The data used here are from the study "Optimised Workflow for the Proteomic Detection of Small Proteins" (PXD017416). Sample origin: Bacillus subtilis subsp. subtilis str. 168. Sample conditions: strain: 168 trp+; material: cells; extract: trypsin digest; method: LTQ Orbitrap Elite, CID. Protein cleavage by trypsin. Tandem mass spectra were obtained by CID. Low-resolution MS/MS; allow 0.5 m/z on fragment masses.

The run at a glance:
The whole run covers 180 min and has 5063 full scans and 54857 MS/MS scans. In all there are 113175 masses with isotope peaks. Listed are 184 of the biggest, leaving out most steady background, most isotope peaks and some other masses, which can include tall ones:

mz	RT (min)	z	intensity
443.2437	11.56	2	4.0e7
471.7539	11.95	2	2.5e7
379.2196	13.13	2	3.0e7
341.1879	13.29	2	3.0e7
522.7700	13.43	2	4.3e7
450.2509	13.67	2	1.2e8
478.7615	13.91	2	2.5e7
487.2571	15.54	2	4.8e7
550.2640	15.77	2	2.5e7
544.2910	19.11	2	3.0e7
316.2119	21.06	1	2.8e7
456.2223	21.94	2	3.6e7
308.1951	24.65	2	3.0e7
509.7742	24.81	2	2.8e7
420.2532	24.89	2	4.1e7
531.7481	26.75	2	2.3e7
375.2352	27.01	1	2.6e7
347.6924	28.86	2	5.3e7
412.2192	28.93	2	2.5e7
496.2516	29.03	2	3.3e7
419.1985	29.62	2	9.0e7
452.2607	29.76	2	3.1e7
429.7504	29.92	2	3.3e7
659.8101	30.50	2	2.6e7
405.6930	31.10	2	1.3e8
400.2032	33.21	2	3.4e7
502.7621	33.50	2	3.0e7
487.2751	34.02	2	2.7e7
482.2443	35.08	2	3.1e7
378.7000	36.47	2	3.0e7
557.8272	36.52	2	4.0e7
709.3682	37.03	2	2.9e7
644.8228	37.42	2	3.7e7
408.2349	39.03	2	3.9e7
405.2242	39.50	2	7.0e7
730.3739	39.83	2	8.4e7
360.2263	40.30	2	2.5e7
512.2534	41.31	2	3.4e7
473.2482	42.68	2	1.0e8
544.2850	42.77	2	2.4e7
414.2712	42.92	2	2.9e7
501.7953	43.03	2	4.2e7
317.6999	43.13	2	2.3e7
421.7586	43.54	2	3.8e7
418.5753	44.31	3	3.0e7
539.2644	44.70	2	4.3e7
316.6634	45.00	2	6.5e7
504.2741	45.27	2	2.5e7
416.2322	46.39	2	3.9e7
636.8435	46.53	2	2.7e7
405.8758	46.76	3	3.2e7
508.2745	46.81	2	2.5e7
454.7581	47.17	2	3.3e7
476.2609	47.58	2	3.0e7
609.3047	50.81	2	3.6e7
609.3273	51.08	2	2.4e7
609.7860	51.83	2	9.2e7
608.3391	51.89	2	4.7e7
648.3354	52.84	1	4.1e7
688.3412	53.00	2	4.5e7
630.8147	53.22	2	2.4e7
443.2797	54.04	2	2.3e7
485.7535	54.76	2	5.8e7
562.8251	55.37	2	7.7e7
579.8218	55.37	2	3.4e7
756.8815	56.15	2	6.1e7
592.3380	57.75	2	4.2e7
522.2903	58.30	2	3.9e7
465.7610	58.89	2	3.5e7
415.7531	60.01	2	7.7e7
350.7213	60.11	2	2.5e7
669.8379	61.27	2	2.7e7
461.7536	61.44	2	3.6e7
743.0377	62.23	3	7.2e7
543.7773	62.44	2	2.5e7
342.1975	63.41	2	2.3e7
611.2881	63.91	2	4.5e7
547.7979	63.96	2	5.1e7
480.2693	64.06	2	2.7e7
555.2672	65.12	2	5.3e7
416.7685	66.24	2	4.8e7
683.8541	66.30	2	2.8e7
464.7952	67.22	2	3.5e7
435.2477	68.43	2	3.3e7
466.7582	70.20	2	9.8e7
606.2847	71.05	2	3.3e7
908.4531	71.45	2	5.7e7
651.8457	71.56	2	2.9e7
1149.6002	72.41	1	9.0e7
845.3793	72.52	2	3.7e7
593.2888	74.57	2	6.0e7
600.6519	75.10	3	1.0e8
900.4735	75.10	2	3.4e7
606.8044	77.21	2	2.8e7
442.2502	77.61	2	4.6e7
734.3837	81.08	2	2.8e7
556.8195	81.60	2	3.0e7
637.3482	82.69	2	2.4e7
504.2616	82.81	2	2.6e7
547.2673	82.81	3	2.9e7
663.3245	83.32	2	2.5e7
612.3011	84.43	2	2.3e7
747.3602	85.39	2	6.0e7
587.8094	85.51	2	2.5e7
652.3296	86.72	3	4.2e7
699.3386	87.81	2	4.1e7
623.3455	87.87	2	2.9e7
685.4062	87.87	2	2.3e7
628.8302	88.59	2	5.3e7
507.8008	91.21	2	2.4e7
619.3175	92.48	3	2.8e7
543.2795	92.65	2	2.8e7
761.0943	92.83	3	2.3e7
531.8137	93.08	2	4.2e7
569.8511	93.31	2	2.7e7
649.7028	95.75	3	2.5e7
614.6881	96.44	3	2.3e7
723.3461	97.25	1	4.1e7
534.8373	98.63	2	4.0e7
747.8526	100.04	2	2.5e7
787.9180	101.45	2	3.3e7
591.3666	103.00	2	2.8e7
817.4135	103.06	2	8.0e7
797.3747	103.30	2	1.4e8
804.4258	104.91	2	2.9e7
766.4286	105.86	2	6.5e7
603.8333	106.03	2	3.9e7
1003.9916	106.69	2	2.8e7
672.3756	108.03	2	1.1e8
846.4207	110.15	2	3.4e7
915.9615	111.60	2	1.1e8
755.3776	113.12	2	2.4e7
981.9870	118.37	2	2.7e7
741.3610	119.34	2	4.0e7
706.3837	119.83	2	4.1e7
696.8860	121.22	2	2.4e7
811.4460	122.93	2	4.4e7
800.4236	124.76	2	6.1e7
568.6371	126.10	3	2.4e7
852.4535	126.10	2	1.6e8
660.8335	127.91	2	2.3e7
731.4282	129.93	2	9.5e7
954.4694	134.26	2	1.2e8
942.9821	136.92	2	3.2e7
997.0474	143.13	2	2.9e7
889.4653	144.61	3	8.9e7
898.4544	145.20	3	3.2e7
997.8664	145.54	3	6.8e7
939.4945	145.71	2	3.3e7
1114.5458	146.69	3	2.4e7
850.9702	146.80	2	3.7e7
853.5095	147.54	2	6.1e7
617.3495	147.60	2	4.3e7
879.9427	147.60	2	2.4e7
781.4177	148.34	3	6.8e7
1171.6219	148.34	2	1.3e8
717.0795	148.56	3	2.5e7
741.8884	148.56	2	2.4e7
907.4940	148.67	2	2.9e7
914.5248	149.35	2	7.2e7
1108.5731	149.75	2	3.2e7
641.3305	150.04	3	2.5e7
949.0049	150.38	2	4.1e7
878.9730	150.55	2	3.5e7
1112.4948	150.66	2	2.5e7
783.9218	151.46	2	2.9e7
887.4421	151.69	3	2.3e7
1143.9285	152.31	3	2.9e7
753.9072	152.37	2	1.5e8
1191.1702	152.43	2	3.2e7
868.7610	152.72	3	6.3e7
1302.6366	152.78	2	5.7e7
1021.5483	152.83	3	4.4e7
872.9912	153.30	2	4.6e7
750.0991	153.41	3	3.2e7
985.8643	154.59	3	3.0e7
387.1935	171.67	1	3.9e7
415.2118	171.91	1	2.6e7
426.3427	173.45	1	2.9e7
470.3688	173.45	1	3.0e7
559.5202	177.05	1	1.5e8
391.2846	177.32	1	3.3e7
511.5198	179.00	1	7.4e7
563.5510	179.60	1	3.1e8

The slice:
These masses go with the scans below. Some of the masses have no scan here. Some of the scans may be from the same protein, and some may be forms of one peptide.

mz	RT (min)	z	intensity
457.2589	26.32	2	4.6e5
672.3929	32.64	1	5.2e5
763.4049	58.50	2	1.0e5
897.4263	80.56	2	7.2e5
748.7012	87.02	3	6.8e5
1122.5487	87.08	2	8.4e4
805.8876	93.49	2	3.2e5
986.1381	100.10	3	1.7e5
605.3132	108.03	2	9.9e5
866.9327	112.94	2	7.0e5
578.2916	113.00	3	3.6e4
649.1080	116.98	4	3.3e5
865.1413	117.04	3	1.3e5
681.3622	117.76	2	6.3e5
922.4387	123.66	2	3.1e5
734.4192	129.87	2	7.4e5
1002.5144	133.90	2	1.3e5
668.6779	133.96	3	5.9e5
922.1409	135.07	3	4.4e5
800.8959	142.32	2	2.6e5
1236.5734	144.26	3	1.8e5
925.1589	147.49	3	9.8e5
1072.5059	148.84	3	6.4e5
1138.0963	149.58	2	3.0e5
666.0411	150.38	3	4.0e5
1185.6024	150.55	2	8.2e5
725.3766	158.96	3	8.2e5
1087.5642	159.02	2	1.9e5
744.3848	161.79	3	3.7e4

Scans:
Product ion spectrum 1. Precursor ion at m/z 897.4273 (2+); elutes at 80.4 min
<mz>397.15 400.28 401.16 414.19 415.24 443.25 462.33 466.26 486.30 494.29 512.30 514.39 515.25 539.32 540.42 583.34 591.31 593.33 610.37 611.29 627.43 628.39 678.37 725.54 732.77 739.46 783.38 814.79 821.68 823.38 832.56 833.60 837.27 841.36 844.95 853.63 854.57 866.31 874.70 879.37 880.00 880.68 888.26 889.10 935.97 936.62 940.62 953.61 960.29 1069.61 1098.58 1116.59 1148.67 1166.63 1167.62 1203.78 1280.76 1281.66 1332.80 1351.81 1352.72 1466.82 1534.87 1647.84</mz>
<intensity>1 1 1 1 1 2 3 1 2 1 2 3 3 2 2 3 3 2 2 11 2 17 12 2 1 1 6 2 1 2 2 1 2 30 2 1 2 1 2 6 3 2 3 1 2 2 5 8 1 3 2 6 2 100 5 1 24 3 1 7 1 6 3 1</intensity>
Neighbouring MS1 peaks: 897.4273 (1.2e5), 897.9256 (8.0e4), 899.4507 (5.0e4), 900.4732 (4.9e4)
Possible identities:
- IDVDANPEVYSESDIK (very high, 99%)
Source protein: Dimodular nonribosomal peptide synthase (dhbF, P45745)
Fragment assignments: 462.33 y4, 514.39 b5, 591.31 y5, 610.37 b6-H2O, 611.29 b6-NH3, 628.39 b6, 678.37 y6, 725.54 b7, 783.38 y14^2, 841.36 y7, 854.57 b8, 940.62 y8, 953.61 b9, 1069.61 y9, 1116.59 b10, 1166.63 y10, 1167.62 y10+i, 1280.76 y11, 1281.66 y11+i, 1351.81 y12, 1352.72 y12+i, 1466.82 y13, 1534.87 b14

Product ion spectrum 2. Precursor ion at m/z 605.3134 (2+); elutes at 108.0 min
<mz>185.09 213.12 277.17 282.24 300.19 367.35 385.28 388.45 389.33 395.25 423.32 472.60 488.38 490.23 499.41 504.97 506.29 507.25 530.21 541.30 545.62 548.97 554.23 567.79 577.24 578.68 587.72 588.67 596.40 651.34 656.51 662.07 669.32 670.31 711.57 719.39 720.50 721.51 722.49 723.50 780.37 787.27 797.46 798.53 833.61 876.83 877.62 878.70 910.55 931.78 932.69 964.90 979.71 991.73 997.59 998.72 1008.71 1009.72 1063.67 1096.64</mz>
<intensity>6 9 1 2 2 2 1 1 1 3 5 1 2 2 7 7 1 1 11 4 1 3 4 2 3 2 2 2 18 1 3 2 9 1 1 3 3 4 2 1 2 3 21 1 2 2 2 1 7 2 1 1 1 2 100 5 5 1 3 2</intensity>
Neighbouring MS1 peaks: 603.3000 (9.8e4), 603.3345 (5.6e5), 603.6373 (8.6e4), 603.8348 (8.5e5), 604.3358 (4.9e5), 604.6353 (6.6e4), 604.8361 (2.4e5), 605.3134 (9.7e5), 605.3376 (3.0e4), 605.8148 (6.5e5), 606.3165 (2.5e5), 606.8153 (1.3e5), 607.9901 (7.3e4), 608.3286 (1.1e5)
Possible identities:
- LVSLQDMFEK (very high, 99%)
Source protein: Dimodular nonribosomal peptide synthase (dhbF, P45745)
Fragment assignments: 185.09 a2, 213.12 b2, 395.25 b4-H2O, 423.32 y3, 499.41 y8^2, 541.30 b5, 548.97 y9^2, 554.23 y4, 596.40 precursor-H2O^2, 656.51 b6, 669.32 y5, 670.31 y5+i, 797.46 y6, 798.53 y6+i, 910.55 y7, 997.59 y8, 998.72 y8+i, 1063.67 b9

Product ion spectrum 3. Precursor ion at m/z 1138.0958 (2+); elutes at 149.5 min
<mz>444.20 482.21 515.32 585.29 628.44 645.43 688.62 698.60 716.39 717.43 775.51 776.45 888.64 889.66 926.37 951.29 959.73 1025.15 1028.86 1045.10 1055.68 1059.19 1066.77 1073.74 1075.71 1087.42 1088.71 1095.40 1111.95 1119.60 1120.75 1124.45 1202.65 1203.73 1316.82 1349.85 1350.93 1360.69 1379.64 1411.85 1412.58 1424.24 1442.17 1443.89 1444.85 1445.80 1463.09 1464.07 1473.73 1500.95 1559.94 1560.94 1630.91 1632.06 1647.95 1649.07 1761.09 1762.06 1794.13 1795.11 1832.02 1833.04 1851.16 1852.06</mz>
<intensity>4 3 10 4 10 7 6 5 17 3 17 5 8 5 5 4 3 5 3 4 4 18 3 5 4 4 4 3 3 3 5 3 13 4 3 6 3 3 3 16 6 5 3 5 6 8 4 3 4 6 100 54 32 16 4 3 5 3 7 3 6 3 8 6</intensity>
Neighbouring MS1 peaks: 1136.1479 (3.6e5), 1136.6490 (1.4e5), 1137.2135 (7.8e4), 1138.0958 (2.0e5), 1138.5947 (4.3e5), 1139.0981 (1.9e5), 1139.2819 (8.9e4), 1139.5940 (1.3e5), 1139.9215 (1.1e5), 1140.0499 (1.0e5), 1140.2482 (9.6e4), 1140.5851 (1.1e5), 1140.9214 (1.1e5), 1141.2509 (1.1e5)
Possible identities:
- PVDLGYAPLFNEALFIAGPDR (very high, 99%)
Source protein: Dimodular nonribosomal peptide synthase (dhbF, P45745)
Fragment assignments: 444.20 y4, 482.21 b5, 515.32 y5, 628.44 y6, 645.43 b6, 716.39 b7, 717.43 b7+i, 775.51 y7, 776.45 y7+i, 888.64 y8, 889.66 y8+i, 959.73 y9, 1055.68 b10-H2O, 1073.74 b10, 1088.71 y10, 1202.65 y11, 1203.73 y11+i, 1316.82 b12, 1349.85 y12, 1350.93 y12+i, 1444.85 y13-H2O, 1445.80 y13-NH3, 1500.95 b14, 1559.94 y14, 1560.94 y14+i, 1630.91 y15, 1632.06 y15+i, 1647.95 b15, 1649.07 b15+i, 1761.09 b16, 1762.06 b16+i, 1794.13 y16, 1795.11 y16+i, 1832.02 b17, 1851.16 y17, 1852.06 y17+i

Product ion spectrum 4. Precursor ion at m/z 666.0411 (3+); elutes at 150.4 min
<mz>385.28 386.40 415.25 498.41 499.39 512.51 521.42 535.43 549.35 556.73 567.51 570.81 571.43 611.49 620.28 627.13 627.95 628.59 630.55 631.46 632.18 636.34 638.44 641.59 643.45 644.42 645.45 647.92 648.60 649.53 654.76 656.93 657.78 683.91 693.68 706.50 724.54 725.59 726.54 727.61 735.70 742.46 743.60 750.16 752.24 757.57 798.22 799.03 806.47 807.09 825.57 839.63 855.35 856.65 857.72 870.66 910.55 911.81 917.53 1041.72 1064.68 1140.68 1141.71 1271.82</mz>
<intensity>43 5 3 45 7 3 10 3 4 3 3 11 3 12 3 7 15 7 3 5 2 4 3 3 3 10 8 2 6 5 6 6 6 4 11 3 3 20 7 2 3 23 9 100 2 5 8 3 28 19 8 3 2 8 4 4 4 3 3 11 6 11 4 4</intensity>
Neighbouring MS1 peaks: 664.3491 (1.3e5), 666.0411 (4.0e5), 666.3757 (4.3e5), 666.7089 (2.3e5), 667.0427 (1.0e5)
Possible identities:
- IGSASLNVPAMVMNLLPLR (very high, 99%)
Source protein: Dimodular nonribosomal peptide synthase (dhbF, P45745)
Fragment assignments: 385.28 y3, 386.40 y3+i, 498.41 y4, 499.39 y4+i, 521.42 b11^2, 611.49 y5, 627.95 y11^2, 636.34 b13^2, 643.45 b7, 693.68 b14^2, 724.54 b8-H2O, 725.59 y6, 726.54 y6+i, 742.46 b8, 743.60 b8+i, 750.16 b15^2, 806.47 b16^2, 825.57 y15-H2O^2, 856.65 y7, 857.72 y7+i, 910.55 b10, 1041.72 b11, 1140.68 b12, 1141.71 b12+i, 1271.82 b13

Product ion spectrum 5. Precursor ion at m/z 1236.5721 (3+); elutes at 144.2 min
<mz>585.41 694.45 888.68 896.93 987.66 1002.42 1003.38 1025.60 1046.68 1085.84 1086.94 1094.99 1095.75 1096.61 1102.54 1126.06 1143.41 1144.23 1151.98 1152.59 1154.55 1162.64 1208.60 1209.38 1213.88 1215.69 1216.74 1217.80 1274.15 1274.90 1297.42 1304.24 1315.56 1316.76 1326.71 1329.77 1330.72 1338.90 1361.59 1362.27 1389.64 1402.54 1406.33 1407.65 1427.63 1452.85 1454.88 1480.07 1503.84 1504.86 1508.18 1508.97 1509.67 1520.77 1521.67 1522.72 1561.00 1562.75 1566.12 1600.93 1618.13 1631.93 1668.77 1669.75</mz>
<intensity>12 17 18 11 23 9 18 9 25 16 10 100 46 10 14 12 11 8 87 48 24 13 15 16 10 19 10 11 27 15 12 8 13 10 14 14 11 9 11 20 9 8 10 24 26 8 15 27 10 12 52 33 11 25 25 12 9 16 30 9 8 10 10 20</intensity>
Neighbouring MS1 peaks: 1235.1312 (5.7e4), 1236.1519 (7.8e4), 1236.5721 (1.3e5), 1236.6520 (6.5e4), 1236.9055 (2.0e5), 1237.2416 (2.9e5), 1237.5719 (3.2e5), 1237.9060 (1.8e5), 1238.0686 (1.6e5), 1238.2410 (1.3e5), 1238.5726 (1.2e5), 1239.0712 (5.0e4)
Possible identities:
- FGENMDGPWQMINPSPDVQLHVIDVSSEPDPEK (high, 90%)
Source protein: Dimodular nonribosomal peptide synthase (dhbF, P45745)
Fragment assignments: 585.41 y5, 694.45 b6, 888.68 y8, 896.93 y16^2, 987.66 y9, 1094.99 y20^2, 1102.54 y10, 1151.98 y21^2, 1162.64 b10, 1208.60 y22^2, 1215.69 y11, 1216.74 y11+i, 1361.59 b24^2, 1402.54 b25-NH3^2, 1508.18 y27^2, 1520.77 b13, 1521.67 b13+i

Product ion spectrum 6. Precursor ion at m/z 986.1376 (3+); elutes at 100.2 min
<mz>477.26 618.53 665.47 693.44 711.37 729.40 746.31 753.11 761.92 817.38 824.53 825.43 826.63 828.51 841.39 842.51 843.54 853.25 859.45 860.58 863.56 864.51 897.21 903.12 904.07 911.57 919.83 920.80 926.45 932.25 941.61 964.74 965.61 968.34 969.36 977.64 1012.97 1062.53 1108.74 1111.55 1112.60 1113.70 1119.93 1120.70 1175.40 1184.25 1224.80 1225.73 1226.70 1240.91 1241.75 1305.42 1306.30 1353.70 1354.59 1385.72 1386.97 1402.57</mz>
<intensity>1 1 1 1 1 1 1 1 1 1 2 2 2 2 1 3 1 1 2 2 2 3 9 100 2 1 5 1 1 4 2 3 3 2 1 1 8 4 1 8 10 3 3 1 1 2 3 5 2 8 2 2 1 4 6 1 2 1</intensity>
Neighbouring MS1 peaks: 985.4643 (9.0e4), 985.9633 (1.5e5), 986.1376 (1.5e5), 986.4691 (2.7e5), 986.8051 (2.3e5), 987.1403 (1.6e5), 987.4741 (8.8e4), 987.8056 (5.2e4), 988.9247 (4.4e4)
Possible identities:
- YSPENQDVSVSLDHPAYIIYTSGSTGR (very high, 99%)
Source protein: Dimodular nonribosomal peptide synthase (dhbF, P45745)
Fragment assignments: 828.51 y8, 897.21 y25-H2O^3 or y25-NH3^3, 903.12 y25^3, 919.83 y17^2, 941.61 y9, 1012.97 y19^2, 1062.53 y20^2, 1119.93 y21^2, 1353.70 y25^2

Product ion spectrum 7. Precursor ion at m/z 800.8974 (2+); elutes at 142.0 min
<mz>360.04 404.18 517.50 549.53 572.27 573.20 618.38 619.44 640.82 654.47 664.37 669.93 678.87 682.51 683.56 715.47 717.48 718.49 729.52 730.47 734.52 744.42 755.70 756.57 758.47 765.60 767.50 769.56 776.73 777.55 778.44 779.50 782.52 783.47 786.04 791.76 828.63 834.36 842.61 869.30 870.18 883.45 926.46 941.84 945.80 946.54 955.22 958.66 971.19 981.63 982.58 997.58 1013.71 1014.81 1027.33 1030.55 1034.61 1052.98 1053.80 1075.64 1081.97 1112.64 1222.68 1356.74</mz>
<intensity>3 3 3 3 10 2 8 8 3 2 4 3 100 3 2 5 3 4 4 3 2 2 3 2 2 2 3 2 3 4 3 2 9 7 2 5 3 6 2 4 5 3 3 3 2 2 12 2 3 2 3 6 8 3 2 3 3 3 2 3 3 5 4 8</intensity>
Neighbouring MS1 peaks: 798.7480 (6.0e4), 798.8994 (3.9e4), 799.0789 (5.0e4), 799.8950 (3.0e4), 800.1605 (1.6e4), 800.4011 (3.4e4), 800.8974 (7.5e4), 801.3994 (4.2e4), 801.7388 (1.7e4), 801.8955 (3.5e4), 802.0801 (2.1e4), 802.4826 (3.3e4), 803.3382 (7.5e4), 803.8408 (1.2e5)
Possible identities:
- LMPFDYGLDFAGVR (very high, 99%)
Source protein: Dimodular nonribosomal peptide synthase (dhbF, P45745)
Fragment assignments: 549.53 y5, 664.37 y6, 678.87 y12^2, 744.42 y13^2, 767.50 b6, 777.55 y7, 997.58 y9, 1034.61 b9-H2O, 1112.64 y10, 1356.74 y12

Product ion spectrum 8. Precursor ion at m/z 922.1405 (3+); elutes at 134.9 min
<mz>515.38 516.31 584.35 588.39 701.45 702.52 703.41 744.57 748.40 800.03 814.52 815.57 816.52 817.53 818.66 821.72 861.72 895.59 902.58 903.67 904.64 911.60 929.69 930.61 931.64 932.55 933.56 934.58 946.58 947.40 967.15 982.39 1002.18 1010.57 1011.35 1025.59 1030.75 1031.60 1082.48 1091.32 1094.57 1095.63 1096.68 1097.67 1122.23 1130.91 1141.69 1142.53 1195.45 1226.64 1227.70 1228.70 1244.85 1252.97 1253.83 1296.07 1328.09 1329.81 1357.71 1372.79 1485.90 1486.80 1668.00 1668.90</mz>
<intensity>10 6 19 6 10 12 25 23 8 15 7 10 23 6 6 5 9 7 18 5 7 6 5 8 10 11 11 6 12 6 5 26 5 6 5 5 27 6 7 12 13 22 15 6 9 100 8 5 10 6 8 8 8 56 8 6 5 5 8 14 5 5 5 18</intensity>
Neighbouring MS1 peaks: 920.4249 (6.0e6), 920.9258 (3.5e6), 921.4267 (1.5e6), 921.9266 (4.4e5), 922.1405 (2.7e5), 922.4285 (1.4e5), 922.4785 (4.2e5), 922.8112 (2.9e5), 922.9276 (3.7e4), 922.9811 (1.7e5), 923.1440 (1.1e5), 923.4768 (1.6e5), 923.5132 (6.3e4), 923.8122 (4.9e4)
Possible identities:
- LFDEPTVAGLAAHLDLAQSAC(cam)PALQR (very high, 99%)
Source protein: Dimodular nonribosomal peptide synthase (dhbF, P45745)
Fragment assignments: 584.35 y5 or b5-H2O, 703.41 b6, 744.57 y6, 815.57 y7, 861.72 y16^2, 902.58 y8, 903.67 y8+i, 930.61 b9, 946.58 y18^2, 982.39 y19^2, 1002.18 b20-H2O^2, 1025.59 b10-H2O, 1030.75 y9, 1091.32 b21^2, 1130.91 y22^2, 1195.45 y23^2, 1252.97 y24^2, 1296.07 b25^2, 1329.81 y12

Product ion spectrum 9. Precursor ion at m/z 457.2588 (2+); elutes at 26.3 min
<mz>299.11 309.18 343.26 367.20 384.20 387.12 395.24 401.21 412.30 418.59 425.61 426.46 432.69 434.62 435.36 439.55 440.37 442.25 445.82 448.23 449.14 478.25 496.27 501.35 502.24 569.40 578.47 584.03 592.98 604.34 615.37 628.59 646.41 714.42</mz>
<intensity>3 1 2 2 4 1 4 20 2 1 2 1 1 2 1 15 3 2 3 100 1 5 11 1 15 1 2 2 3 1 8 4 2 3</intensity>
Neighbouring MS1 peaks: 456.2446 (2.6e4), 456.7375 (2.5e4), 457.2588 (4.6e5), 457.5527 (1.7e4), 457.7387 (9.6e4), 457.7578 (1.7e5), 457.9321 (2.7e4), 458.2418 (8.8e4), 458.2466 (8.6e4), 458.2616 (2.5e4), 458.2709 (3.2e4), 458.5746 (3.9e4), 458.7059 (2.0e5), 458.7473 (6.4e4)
Possible identities:
- QAVLTPER (very high, 99%)
Source protein: Dimodular nonribosomal peptide synthase (dhbF, P45745)
Fragment assignments: 299.11 b3, 395.24 b4-NH3, 401.21 y3, 448.23 precursor-H2O^2, 496.27 b5-NH3, 502.24 y4, 615.37 y5, 714.42 y6

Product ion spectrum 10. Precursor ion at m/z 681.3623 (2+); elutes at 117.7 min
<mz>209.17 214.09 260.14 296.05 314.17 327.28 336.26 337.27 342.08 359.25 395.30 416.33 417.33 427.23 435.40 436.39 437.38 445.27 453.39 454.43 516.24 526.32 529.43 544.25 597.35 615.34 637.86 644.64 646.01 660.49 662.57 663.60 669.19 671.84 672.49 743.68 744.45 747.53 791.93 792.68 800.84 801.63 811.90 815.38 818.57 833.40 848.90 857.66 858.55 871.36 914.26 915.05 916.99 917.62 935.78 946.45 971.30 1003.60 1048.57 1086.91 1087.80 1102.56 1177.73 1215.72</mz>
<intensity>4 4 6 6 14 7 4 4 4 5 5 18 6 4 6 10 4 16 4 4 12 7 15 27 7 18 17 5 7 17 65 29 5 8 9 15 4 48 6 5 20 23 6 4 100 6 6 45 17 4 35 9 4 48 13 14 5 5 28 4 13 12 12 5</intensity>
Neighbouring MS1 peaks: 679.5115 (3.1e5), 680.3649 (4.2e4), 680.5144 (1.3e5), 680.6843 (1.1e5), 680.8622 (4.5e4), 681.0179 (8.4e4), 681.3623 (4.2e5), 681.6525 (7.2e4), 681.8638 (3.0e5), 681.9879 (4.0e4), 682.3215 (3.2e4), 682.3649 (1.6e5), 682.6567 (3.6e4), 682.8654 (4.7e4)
Possible identities:
- SPEMVASMLGVLK (very high, 99%)
Source protein: Dimodular nonribosomal peptide synthase (dhbF, P45745)
Fragment assignments: 260.14 y2, 314.17 b3, 359.25 y3, 416.33 y4, 427.23 b4-H2O, 445.27 b4, 516.24 a5, 526.32 b5-H2O, 529.43 y5, 544.25 b5, 597.35 b6-H2O, 615.34 b6, 637.86 y12^2, 660.49 y6, 672.49 precursor-H2O^2, 747.53 y7, 815.38 b8-H2O, 818.57 y8, 833.40 b8, 917.62 y9, 946.45 b9, 1003.60 b10, 1048.57 y10, 1102.56 b11, 1177.73 y11, 1215.72 b12

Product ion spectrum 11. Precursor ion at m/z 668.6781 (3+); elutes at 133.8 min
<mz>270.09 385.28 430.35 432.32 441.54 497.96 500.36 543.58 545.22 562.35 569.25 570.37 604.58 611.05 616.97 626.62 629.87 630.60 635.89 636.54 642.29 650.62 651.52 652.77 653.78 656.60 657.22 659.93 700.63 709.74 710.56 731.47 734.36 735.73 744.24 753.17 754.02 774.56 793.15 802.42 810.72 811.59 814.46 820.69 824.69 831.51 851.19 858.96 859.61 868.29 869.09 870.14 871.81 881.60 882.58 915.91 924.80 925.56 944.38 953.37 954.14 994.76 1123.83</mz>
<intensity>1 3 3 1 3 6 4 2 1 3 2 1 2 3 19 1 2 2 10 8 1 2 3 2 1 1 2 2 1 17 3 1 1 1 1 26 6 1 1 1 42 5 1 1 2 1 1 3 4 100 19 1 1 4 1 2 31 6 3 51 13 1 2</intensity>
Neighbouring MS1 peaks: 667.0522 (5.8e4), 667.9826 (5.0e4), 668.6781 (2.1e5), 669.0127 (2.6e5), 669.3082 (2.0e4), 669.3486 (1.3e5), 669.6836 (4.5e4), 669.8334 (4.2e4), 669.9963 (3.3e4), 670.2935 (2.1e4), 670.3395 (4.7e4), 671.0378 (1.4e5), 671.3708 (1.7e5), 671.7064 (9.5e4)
Possible identities:
- VGIDDSFFELGGHSLLAAR (very high, 99%)
Source protein: Dimodular nonribosomal peptide synthase (dhbF, P45745)
Fragment assignments: 385.28 b4, 430.35 y4, 497.96 y10^2, 500.36 b5, 543.58 y5, 616.97 y17^3, 635.89 y12^2 or y18^3, 709.74 y13^2, 753.17 y14^2, 810.72 y15^2, 858.96 y16-H2O^2, 868.29 y16^2, 881.60 y9, 882.58 y9+i, 924.80 y17^2, 953.37 y18^2

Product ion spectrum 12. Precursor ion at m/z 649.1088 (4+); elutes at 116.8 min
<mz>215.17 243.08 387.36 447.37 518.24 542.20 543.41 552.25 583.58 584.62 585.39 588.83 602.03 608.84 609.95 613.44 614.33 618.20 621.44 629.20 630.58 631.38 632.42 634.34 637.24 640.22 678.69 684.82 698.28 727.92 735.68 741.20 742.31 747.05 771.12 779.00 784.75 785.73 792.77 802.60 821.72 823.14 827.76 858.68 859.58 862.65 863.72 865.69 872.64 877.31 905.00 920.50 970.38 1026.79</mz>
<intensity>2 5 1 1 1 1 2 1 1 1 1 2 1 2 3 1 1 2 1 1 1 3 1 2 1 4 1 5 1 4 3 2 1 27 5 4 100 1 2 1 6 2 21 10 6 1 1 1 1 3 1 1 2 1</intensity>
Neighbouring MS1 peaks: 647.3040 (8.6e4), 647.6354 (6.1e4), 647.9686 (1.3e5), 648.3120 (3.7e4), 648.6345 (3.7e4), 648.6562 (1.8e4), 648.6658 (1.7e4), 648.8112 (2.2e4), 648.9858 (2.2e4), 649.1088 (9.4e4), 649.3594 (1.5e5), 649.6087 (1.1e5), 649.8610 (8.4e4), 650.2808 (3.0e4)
Possible identities:
- IELGEIDAVLANHPHIEQAAVVVR (very high, 99%)
Source protein: Dimodular nonribosomal peptide synthase (dhbF, P45745)
Fragment assignments: 215.17 a2, 243.08 b2, 609.95 y11^2, 618.20 b17^3, 735.68 y13^2, 747.05 y21^3, 771.12 y14^2, 784.75 y22^3, 827.76 y15^2 or y23^3, 877.31 y16^2

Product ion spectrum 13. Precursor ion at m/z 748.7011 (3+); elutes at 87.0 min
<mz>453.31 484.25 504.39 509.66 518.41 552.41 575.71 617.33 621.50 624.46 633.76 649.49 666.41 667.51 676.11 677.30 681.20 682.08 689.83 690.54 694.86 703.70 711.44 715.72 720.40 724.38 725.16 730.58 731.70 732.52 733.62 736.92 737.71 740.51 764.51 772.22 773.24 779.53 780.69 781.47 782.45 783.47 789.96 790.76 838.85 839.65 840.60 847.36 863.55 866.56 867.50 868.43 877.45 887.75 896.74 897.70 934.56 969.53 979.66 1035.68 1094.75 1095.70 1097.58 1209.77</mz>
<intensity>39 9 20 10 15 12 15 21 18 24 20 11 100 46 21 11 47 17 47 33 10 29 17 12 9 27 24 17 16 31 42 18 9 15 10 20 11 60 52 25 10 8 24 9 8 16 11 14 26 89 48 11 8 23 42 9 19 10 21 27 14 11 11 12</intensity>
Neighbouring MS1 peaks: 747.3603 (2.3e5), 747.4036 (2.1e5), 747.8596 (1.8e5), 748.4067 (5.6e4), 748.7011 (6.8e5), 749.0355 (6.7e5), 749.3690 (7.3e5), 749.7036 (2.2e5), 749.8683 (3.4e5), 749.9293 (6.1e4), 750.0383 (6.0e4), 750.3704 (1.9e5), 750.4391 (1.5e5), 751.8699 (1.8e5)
Possible identities:
- GTTHNLSAGPVDDLSINVYDR (very high, 99%)
Source protein: Dimodular nonribosomal peptide synthase (dhbF, P45745)
Fragment assignments: 453.31 y3, 518.41 b11^2, 552.41 y4, 624.46 b6, 666.41 y5, 667.51 y5+i, 689.83 b14^2, 703.70 y12^2, 711.44 b7, 733.62 b15^2, 764.51 b8-H2O, 779.53 y6, 789.96 b16^2, 866.56 y7, 896.74 b18^2, 979.66 y8, 1035.68 b11 or b20^2, 1094.75 y9, 1095.70 y9+i, 1209.77 y10

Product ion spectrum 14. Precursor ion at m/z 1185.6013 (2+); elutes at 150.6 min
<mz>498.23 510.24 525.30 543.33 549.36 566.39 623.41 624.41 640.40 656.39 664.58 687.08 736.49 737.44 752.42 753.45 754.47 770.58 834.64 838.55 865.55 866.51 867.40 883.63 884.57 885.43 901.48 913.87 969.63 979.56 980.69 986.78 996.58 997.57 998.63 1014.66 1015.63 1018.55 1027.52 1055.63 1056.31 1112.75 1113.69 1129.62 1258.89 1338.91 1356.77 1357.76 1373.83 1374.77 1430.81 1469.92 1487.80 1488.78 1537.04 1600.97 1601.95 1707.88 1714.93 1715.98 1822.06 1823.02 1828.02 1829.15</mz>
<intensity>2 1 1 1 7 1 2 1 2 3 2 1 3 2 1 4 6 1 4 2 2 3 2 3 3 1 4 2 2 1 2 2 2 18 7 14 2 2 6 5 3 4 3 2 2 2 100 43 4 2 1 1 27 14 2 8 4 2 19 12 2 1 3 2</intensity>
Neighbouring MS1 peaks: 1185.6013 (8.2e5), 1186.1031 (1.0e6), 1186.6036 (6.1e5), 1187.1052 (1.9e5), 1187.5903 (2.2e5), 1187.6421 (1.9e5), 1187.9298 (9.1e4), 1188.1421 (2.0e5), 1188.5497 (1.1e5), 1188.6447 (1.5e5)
Compared with scan 7, this peptide measures about 769.41 Da heavier. The peaks in common include that scan's y5, y10 and y12.
Possible identities:
- LFGPQINLMPFDYGLDFAGVR (very high, 99%)
Source protein: Dimodular nonribosomal peptide synthase (dhbF, P45745)
Fragment assignments: 549.36 y5, 656.39 b6, 753.45 b7-NH3, 834.64 y8, 865.55 b8-H2O, 866.51 b8-NH3, 867.40 b8-NH3+i, 883.63 b8, 996.58 b9-H2O, 997.57 y9 or b9-NH3, 1014.66 b9, 1015.63 b9+i, 1055.63 y19^2, 1112.75 y10, 1113.69 y10+i, 1356.77 y12, 1357.76 y12+i, 1373.83 b12, 1374.77 b12+i, 1487.80 y13, 1488.78 y13+i, 1600.97 y14, 1601.95 y14+i, 1714.93 y15, 1715.98 y15+i, 1828.02 y16, 1829.15 y16+i

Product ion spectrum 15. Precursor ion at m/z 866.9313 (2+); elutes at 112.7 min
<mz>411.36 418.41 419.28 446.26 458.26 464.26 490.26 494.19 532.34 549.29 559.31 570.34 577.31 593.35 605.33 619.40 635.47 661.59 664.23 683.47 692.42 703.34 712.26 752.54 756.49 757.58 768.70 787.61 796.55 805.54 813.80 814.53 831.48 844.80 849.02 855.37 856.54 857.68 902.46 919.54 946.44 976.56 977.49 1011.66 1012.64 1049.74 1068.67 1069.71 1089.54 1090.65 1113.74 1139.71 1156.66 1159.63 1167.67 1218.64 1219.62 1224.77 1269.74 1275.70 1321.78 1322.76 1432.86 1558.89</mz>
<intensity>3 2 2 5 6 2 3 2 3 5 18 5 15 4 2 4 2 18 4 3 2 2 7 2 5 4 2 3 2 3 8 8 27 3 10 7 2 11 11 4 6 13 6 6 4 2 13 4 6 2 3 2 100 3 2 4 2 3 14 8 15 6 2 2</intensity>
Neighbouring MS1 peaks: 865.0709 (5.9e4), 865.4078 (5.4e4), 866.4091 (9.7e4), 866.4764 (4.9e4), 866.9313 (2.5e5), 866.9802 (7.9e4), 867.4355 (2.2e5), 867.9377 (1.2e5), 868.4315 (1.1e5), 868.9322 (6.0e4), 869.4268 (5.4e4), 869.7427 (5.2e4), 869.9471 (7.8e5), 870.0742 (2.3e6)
Possible identities:
- TGAAYLPLDPEFPADR (very high, 99%)
Source protein: Dimodular nonribosomal peptide synthase (dhbF, P45745)
Fragment assignments: 446.26 b5-H2O, 458.26 y4, 464.26 b5, 549.29 a6, 559.31 b6-H2O, 577.31 b6, 605.33 y5, 635.47 y11^2, 752.54 y13^2, 787.61 b8, 831.48 y7, 857.68 precursor-H2O^2, 902.46 b9, 946.44 y8, 1156.66 y10, 1269.74 y11, 1275.70 b12, 1432.86 y12, 1558.89 b15

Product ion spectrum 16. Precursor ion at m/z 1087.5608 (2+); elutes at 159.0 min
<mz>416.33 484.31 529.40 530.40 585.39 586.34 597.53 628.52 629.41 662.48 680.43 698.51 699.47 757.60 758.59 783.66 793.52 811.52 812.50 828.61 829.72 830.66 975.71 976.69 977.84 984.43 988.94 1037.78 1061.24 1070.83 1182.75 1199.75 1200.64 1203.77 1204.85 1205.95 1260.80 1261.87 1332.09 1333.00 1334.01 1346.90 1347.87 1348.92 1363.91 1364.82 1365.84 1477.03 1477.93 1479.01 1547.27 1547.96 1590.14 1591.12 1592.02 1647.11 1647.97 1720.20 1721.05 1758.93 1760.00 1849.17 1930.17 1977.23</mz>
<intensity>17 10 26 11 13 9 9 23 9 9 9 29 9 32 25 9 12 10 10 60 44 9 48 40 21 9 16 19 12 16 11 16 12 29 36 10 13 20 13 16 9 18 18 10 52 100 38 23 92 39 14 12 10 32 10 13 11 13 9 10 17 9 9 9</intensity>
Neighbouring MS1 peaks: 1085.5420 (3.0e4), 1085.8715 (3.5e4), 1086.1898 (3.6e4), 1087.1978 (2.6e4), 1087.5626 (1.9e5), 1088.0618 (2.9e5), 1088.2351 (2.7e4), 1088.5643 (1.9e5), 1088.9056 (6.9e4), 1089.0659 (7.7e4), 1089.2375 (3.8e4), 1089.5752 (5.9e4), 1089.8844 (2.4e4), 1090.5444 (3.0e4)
Possible identities:
- TPQEEILC(cam)DLFAEVLGLAR (very high, 99%)
Source protein: Dimodular nonribosomal peptide synthase (dhbF, P45745)
Fragment assignments: 416.33 y4, 529.40 y5, 530.40 y5+i, 585.39 b5, 628.52 y6, 629.41 y6+i, 680.43 b6-H2O, 698.51 b6, 699.47 b6+i, 757.60 y7, 793.52 b7-H2O, 811.52 b7, 828.61 y8, 975.71 y9, 988.94 y17^2, 1070.83 y10-H2O, 1182.75 b10-NH3, 1199.75 b10, 1200.64 b10+i, 1203.77 y11, 1346.90 b11 or y12-NH3, 1363.91 y12, 1477.03 y13, 1590.14 y14, 1758.93 b15

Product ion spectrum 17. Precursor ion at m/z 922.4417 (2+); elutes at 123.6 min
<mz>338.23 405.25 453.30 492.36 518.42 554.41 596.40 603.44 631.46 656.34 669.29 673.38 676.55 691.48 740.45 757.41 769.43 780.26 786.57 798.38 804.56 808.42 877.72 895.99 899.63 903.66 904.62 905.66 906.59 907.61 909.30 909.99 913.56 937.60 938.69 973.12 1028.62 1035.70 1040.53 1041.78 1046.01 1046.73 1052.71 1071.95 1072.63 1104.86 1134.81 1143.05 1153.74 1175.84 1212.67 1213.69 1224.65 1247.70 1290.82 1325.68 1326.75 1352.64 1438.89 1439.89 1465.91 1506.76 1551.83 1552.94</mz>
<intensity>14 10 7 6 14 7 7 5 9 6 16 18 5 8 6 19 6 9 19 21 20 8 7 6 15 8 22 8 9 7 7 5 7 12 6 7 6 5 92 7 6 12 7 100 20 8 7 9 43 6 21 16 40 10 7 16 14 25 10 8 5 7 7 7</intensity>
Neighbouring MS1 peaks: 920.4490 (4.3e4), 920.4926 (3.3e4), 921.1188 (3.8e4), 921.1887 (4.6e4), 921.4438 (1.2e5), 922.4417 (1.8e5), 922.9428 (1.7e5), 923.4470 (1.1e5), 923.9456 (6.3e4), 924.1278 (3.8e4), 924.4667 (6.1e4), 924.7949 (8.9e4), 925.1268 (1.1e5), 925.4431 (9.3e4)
Possible identities:
- SFGSLQAILEEDTDYR (very high, 99%)
Source protein: Dimodular nonribosomal peptide synthase (dhbF, P45745)
Fragment assignments: 338.23 y2, 453.30 y3, 492.36 b5, 554.41 y4, 603.44 b6-NH3, 669.29 y5, 673.38 b7-H2O, 691.48 b7, 780.26 y6-H2O, 786.57 b8-H2O, 798.38 y6, 804.56 b8, 899.63 b9-H2O, 909.30 y7-H2O, 913.56 precursor-H2O^2, 1028.62 b10-H2O, 1040.53 y8, 1046.73 b10, 1153.74 y9, 1175.84 b11, 1224.65 y10, 1290.82 b12, 1352.64 y11, 1465.91 y12, 1506.76 b14, 1552.94 y13

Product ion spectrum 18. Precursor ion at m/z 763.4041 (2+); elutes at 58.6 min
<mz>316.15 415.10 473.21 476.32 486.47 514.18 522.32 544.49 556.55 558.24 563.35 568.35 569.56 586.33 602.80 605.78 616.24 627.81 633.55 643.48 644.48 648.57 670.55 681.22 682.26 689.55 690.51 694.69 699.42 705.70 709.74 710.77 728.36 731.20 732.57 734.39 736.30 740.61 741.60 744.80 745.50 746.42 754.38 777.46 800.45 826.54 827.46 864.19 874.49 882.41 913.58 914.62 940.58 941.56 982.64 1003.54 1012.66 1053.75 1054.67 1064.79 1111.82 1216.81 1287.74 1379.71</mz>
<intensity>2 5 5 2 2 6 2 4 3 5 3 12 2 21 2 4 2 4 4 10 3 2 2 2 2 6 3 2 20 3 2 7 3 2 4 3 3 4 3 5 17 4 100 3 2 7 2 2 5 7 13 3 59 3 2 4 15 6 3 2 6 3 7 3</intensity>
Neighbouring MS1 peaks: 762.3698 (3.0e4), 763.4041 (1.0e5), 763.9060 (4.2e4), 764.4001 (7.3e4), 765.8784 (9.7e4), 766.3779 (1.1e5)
Possible identities:
- HTAYLPPSDVNALK (very high, 99%)
Source protein: Dimodular nonribosomal peptide synthase (dhbF, P45745)
Fragment assignments: 473.21 b4, 544.49 y5, 558.24 a5, 568.35 b5-H2O, 586.33 b5, 728.36 y7-H2O, 754.38 precursor-H2O^2, 826.54 y8-NH3, 827.46 y8-NH3+i, 940.58 y9, 941.56 y9+i, 982.64 b9, 1216.81 y11, 1287.74 y12, 1379.71 b13

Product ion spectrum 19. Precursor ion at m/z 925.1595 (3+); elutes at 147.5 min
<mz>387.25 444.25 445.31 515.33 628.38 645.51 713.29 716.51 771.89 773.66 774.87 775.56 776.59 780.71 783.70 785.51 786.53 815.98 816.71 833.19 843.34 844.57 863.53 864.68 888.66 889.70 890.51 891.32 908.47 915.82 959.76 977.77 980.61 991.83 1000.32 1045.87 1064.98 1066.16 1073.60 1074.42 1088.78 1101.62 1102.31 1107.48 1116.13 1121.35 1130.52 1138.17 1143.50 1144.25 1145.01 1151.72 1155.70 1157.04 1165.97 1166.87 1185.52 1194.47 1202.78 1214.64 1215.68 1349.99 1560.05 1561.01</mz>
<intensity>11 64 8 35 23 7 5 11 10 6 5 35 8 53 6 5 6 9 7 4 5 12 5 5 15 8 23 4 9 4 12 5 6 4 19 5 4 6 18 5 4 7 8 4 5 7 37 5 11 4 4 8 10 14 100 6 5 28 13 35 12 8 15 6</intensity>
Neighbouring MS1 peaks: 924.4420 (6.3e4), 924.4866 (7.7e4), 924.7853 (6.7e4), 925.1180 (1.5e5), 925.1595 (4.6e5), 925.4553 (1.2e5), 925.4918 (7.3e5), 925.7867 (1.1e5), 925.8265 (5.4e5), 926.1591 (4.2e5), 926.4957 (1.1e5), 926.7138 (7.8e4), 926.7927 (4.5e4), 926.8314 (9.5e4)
Compared with scan 3, the neutral mass is about 498.28 Da heavier. The peaks in common include scan 3's y5, y6, y7, y8, y9, y10, y11 and y14. Moved by the same mass: scan 3's b5 to 980.61 (b10 here), b6 to 1143.50 (b11 here), b7 to 1214.64 (b12 here).
Possible identities:
- ADLAKPVDLGYAPLFNEALFIAGPDR (very high, 99%)
Source protein: Dimodular nonribosomal peptide synthase (dhbF, P45745)
Fragment assignments: 387.25 y3, 444.25 y4, 445.31 y4+i, 515.33 y5, 628.38 y6, 713.29 b14^2, 775.56 y7, 776.59 y7+i, 780.71 y14^2, 786.53 b15^2, 815.98 y15^2, 888.66 y8, 889.70 y8+i, 908.47 b17^2, 959.76 y9, 980.61 b10, 1000.32 b19^2, 1073.60 b20^2, 1088.78 y10, 1121.35 b21-H2O^2, 1130.52 b21^2, 1138.17 y21^2, 1143.50 b11, 1157.04 b22-H2O^2 or b22-NH3^2, 1165.97 b22^2, 1194.47 b23^2, 1202.78 y11, 1214.64 b12, 1215.68 b12+i, 1560.05 y14, 1561.01 y14+i

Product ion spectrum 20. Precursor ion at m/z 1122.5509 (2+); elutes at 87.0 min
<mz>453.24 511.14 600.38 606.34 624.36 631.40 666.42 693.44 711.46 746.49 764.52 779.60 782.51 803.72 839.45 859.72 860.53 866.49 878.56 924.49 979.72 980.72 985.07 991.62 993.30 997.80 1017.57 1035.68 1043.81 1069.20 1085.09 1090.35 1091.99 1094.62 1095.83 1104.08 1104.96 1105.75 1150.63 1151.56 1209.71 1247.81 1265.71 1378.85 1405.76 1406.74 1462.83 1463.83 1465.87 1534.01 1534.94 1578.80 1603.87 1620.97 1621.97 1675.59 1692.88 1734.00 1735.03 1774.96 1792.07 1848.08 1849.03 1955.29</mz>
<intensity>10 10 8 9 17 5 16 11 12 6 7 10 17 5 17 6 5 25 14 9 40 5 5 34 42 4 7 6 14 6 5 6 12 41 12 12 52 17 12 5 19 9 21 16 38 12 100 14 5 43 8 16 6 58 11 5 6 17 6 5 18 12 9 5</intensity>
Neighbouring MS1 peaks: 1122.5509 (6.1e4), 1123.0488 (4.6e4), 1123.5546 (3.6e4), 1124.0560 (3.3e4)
The same neutral mass as scan 13, in a different charge state and at about the same time. The peaks in common include scan 13's b7, y3, y5, y6, y7, y8, y9 and y10.
Possible identities:
- GTTHNLSAGPVDDLSINVYDR (very high, 99%)
Source protein: Dimodular nonribosomal peptide synthase (dhbF, P45745)
Fragment assignments: 453.24 y3, 511.14 b5, 606.34 b6-H2O, 624.36 b6, 666.42 y5, 693.44 b7-H2O, 711.46 b7, 764.52 b8-H2O, 779.60 y6, 782.51 b8, 839.45 b9, 866.49 y7, 924.49 y17^2, 979.72 y8, 980.72 y8+i, 993.30 y18^2, 1017.57 b11-H2O, 1035.68 b11, 1043.81 y19^2, 1085.09 y20-H2O^2, 1094.62 y9, 1150.63 b12, 1151.56 b12+i, 1209.71 y10, 1247.81 b13-H2O, 1265.71 b13, 1378.85 b14, 1405.76 y12, 1406.74 y12+i, 1462.83 y13, 1463.83 y13+i, 1465.87 b15, 1534.01 y14, 1534.94 y14+i, 1578.80 b16, 1603.87 y15-NH3, 1620.97 y15, 1621.97 y15+i, 1692.88 b17, 1734.00 y16, 1735.03 y16+i, 1774.96 b18-NH3, 1792.07 b18, 1848.08 y17, 1849.03 y17+i, 1955.29 b19

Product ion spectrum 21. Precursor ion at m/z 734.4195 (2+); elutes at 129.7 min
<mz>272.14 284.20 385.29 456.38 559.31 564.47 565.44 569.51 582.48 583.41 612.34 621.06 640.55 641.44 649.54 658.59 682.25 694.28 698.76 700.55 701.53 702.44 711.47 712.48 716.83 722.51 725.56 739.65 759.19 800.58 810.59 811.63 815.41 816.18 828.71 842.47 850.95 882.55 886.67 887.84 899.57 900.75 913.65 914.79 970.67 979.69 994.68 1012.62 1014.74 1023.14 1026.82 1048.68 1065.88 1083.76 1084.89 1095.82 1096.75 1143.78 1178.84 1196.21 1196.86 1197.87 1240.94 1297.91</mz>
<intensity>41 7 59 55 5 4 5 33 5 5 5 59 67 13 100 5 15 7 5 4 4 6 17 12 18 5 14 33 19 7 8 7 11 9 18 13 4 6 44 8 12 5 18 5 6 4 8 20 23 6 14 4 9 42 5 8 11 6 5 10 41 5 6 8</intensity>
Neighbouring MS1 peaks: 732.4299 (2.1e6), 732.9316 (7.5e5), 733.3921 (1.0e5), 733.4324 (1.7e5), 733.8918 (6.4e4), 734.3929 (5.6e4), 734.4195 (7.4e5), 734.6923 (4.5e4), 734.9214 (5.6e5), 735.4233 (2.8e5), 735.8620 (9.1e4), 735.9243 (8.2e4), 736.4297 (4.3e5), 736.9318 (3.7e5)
Possible identities:
- GIGPEQFVALALPR (very high, 99%)
Source protein: Dimodular nonribosomal peptide synthase (dhbF, P45745)
Fragment assignments: 272.14 y2, 385.29 y3, 456.38 y4, 564.47 b6-H2O, 565.44 b6-NH3, 569.51 y5, 582.48 b6, 621.06 y11^2, 640.55 y6, 641.44 y6+i, 649.54 y12^2, 711.47 b7-H2O, 722.51 y7-NH3, 725.56 precursor-H2O^2, 739.65 y7, 800.58 a8, 810.59 b8-H2O, 882.55 b9-NH3, 886.67 y8, 887.84 y8+i, 899.57 b9, 900.75 b9+i, 994.68 b10-H2O, 1012.62 b10, 1014.74 y9, 1083.76 b11, 1084.89 b11+i, 1143.78 y10, 1178.84 b12-H2O, 1196.86 b12, 1197.87 b12+i, 1240.94 y11, 1297.91 y12

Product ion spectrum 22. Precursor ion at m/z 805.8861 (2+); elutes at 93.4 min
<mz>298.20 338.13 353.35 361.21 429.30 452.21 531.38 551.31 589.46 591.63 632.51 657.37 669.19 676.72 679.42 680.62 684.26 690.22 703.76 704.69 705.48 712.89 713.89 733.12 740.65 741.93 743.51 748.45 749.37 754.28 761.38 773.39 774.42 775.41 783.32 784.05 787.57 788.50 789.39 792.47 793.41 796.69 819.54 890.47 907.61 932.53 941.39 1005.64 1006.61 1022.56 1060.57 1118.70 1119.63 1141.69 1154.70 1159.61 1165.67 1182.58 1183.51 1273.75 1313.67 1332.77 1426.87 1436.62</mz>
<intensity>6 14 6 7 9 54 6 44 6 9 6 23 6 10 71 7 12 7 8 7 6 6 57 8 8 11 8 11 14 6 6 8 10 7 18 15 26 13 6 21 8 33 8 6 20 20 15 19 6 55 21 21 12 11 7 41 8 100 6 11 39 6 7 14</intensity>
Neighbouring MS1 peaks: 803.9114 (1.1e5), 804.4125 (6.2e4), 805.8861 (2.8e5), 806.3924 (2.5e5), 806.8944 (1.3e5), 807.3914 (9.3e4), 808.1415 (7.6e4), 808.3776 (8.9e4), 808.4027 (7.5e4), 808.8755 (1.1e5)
Possible identities:
- IALMC(cam)DDIQVNYR (very high, 99%)
Source protein: Dimodular nonribosomal peptide synthase (dhbF, P45745)
Fragment assignments: 298.20 b3, 338.13 y2, 429.30 b4, 452.21 y3, 551.31 y4, 589.46 b5, 657.37 y10^2, 679.42 y5, 713.89 y11^2, 749.37 y12^2, 792.47 y6, 793.41 y6+i, 796.69 precursor-H2O^2, 819.54 b7, 890.47 y7-NH3, 907.61 y7, 932.53 b8, 1022.56 y8, 1060.57 b9, 1141.69 b10-H2O, 1159.61 b10, 1165.67 y9-NH3, 1182.58 y9, 1183.51 y9+i, 1273.75 b11, 1313.67 y10, 1436.62 b12

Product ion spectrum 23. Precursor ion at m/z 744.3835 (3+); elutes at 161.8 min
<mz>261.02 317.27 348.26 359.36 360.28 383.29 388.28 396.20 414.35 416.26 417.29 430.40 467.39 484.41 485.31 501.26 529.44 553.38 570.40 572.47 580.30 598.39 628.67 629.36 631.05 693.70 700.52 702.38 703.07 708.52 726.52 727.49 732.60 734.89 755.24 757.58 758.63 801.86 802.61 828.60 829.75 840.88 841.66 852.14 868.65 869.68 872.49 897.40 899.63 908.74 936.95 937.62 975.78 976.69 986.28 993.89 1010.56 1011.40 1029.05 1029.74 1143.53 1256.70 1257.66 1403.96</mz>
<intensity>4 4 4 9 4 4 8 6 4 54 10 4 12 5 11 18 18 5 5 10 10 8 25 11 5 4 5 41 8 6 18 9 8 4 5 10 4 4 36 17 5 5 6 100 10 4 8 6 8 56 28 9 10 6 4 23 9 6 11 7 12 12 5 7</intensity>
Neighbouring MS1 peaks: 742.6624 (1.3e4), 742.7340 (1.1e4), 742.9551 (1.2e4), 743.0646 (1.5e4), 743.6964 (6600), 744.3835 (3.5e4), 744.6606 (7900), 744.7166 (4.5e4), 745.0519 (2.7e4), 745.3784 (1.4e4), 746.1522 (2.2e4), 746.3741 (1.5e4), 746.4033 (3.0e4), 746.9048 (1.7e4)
Relative to scan 16, this peptide measures about 57.02 Da heavier. The peaks in common include scan 16's y4, y5, y7, y8 and y9. Shifted by that mass: that scan's b7 to 868.65, b10 to 1256.70.
Possible identities:
- (cam)-TPQEEILC(cam)DLFAEVLGLAR (moderate, 70%)
- another sequence or form (very low, 30%)
Source protein: Dimodular nonribosomal peptide synthase (dhbF, P45745), if the peptide is right
Fragment assignments: 359.36 y3, 416.26 y4, 417.29 y4+i, 485.31 a4, 529.44 y5, 572.47 b9^2, 628.67 y6 or b10^2, 702.38 b11^2, 757.58 y7, 758.63 y7+i, 802.61 b13^2, 828.60 y8, 829.75 y8+i, 852.14 b14^2, 868.65 b7, 869.68 b7+i, 899.63 b15-H2O^2, 908.74 b15^2, 936.95 b16^2, 975.78 y9, 976.69 y9+i, 993.89 b17^2, 1010.56 b8-H2O, 1011.40 b8-H2O+i, 1029.05 b18^2, 1143.53 b9, 1256.70 b10, 1257.66 b10+i

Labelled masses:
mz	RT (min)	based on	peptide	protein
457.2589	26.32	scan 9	QAVLTPER	dhbF
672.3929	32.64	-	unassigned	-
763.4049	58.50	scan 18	HTAYLPPSDVNALK	dhbF
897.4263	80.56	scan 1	IDVDANPEVYSESDIK	dhbF
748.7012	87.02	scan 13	GTTHNLSAGPVDDLSINVYDR	dhbF
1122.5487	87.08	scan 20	GTTHNLSAGPVDDLSINVYDR	dhbF
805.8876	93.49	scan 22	IALMC(cam)DDIQVNYR	dhbF
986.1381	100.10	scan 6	YSPENQDVSVSLDHPAYIIYTSGSTGR	dhbF
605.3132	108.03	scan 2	LVSLQDMFEK	dhbF
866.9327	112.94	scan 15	TGAAYLPLDPEFPADR	dhbF
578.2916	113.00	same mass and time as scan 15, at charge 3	TGAAYLPLDPEFPADR	dhbF
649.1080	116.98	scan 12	IELGEIDAVLANHPHIEQAAVVVR	dhbF
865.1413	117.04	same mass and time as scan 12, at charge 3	IELGEIDAVLANHPHIEQAAVVVR	dhbF
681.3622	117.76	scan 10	SPEMVASMLGVLK	dhbF
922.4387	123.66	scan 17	SFGSLQAILEEDTDYR	dhbF
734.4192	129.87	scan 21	GIGPEQFVALALPR	dhbF
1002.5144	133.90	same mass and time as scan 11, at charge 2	VGIDDSFFELGGHSLLAAR	dhbF
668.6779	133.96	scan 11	VGIDDSFFELGGHSLLAAR	dhbF
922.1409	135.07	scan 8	LFDEPTVAGLAAHLDLAQSAC(cam)PALQR	dhbF
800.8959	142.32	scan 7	LMPFDYGLDFAGVR	dhbF
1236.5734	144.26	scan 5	FGENMDGPWQMINPSPDVQLHVIDVSSEPDPEK	dhbF
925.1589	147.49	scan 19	ADLAKPVDLGYAPLFNEALFIAGPDR	dhbF
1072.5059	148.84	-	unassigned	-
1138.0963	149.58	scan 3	PVDLGYAPLFNEALFIAGPDR	dhbF
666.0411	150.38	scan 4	IGSASLNVPAMVMNLLPLR	dhbF
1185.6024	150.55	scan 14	LFGPQINLMPFDYGLDFAGVR	dhbF
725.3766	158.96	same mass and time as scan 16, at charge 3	TPQEEILC(cam)DLFAEVLGLAR	dhbF
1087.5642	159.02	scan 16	TPQEEILC(cam)DLFAEVLGLAR	dhbF
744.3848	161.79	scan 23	(cam)-TPQEEILC(cam)DLFAEVLGLAR (uncertain)	dhbF, if the peptide is right

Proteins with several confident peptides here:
- Scans 1, 2, 3, 4, 5, 6, 7, 8, 9, 10, 11, 12, 13, 14, 15, 16, 17, 18, 19, 20, 21 and 22: 21 peptides of Dimodular nonribosomal peptide synthase (dhbF, P45745). These scans cover residues 66-98, 106-131, 172-187, 226-239, 280-298, 345-386, 394-409, 457-487, 504-546, 592-618, 865-888, 964-1001 and 1019-1044 of its 2378 residues. Scan 23 may belong here too.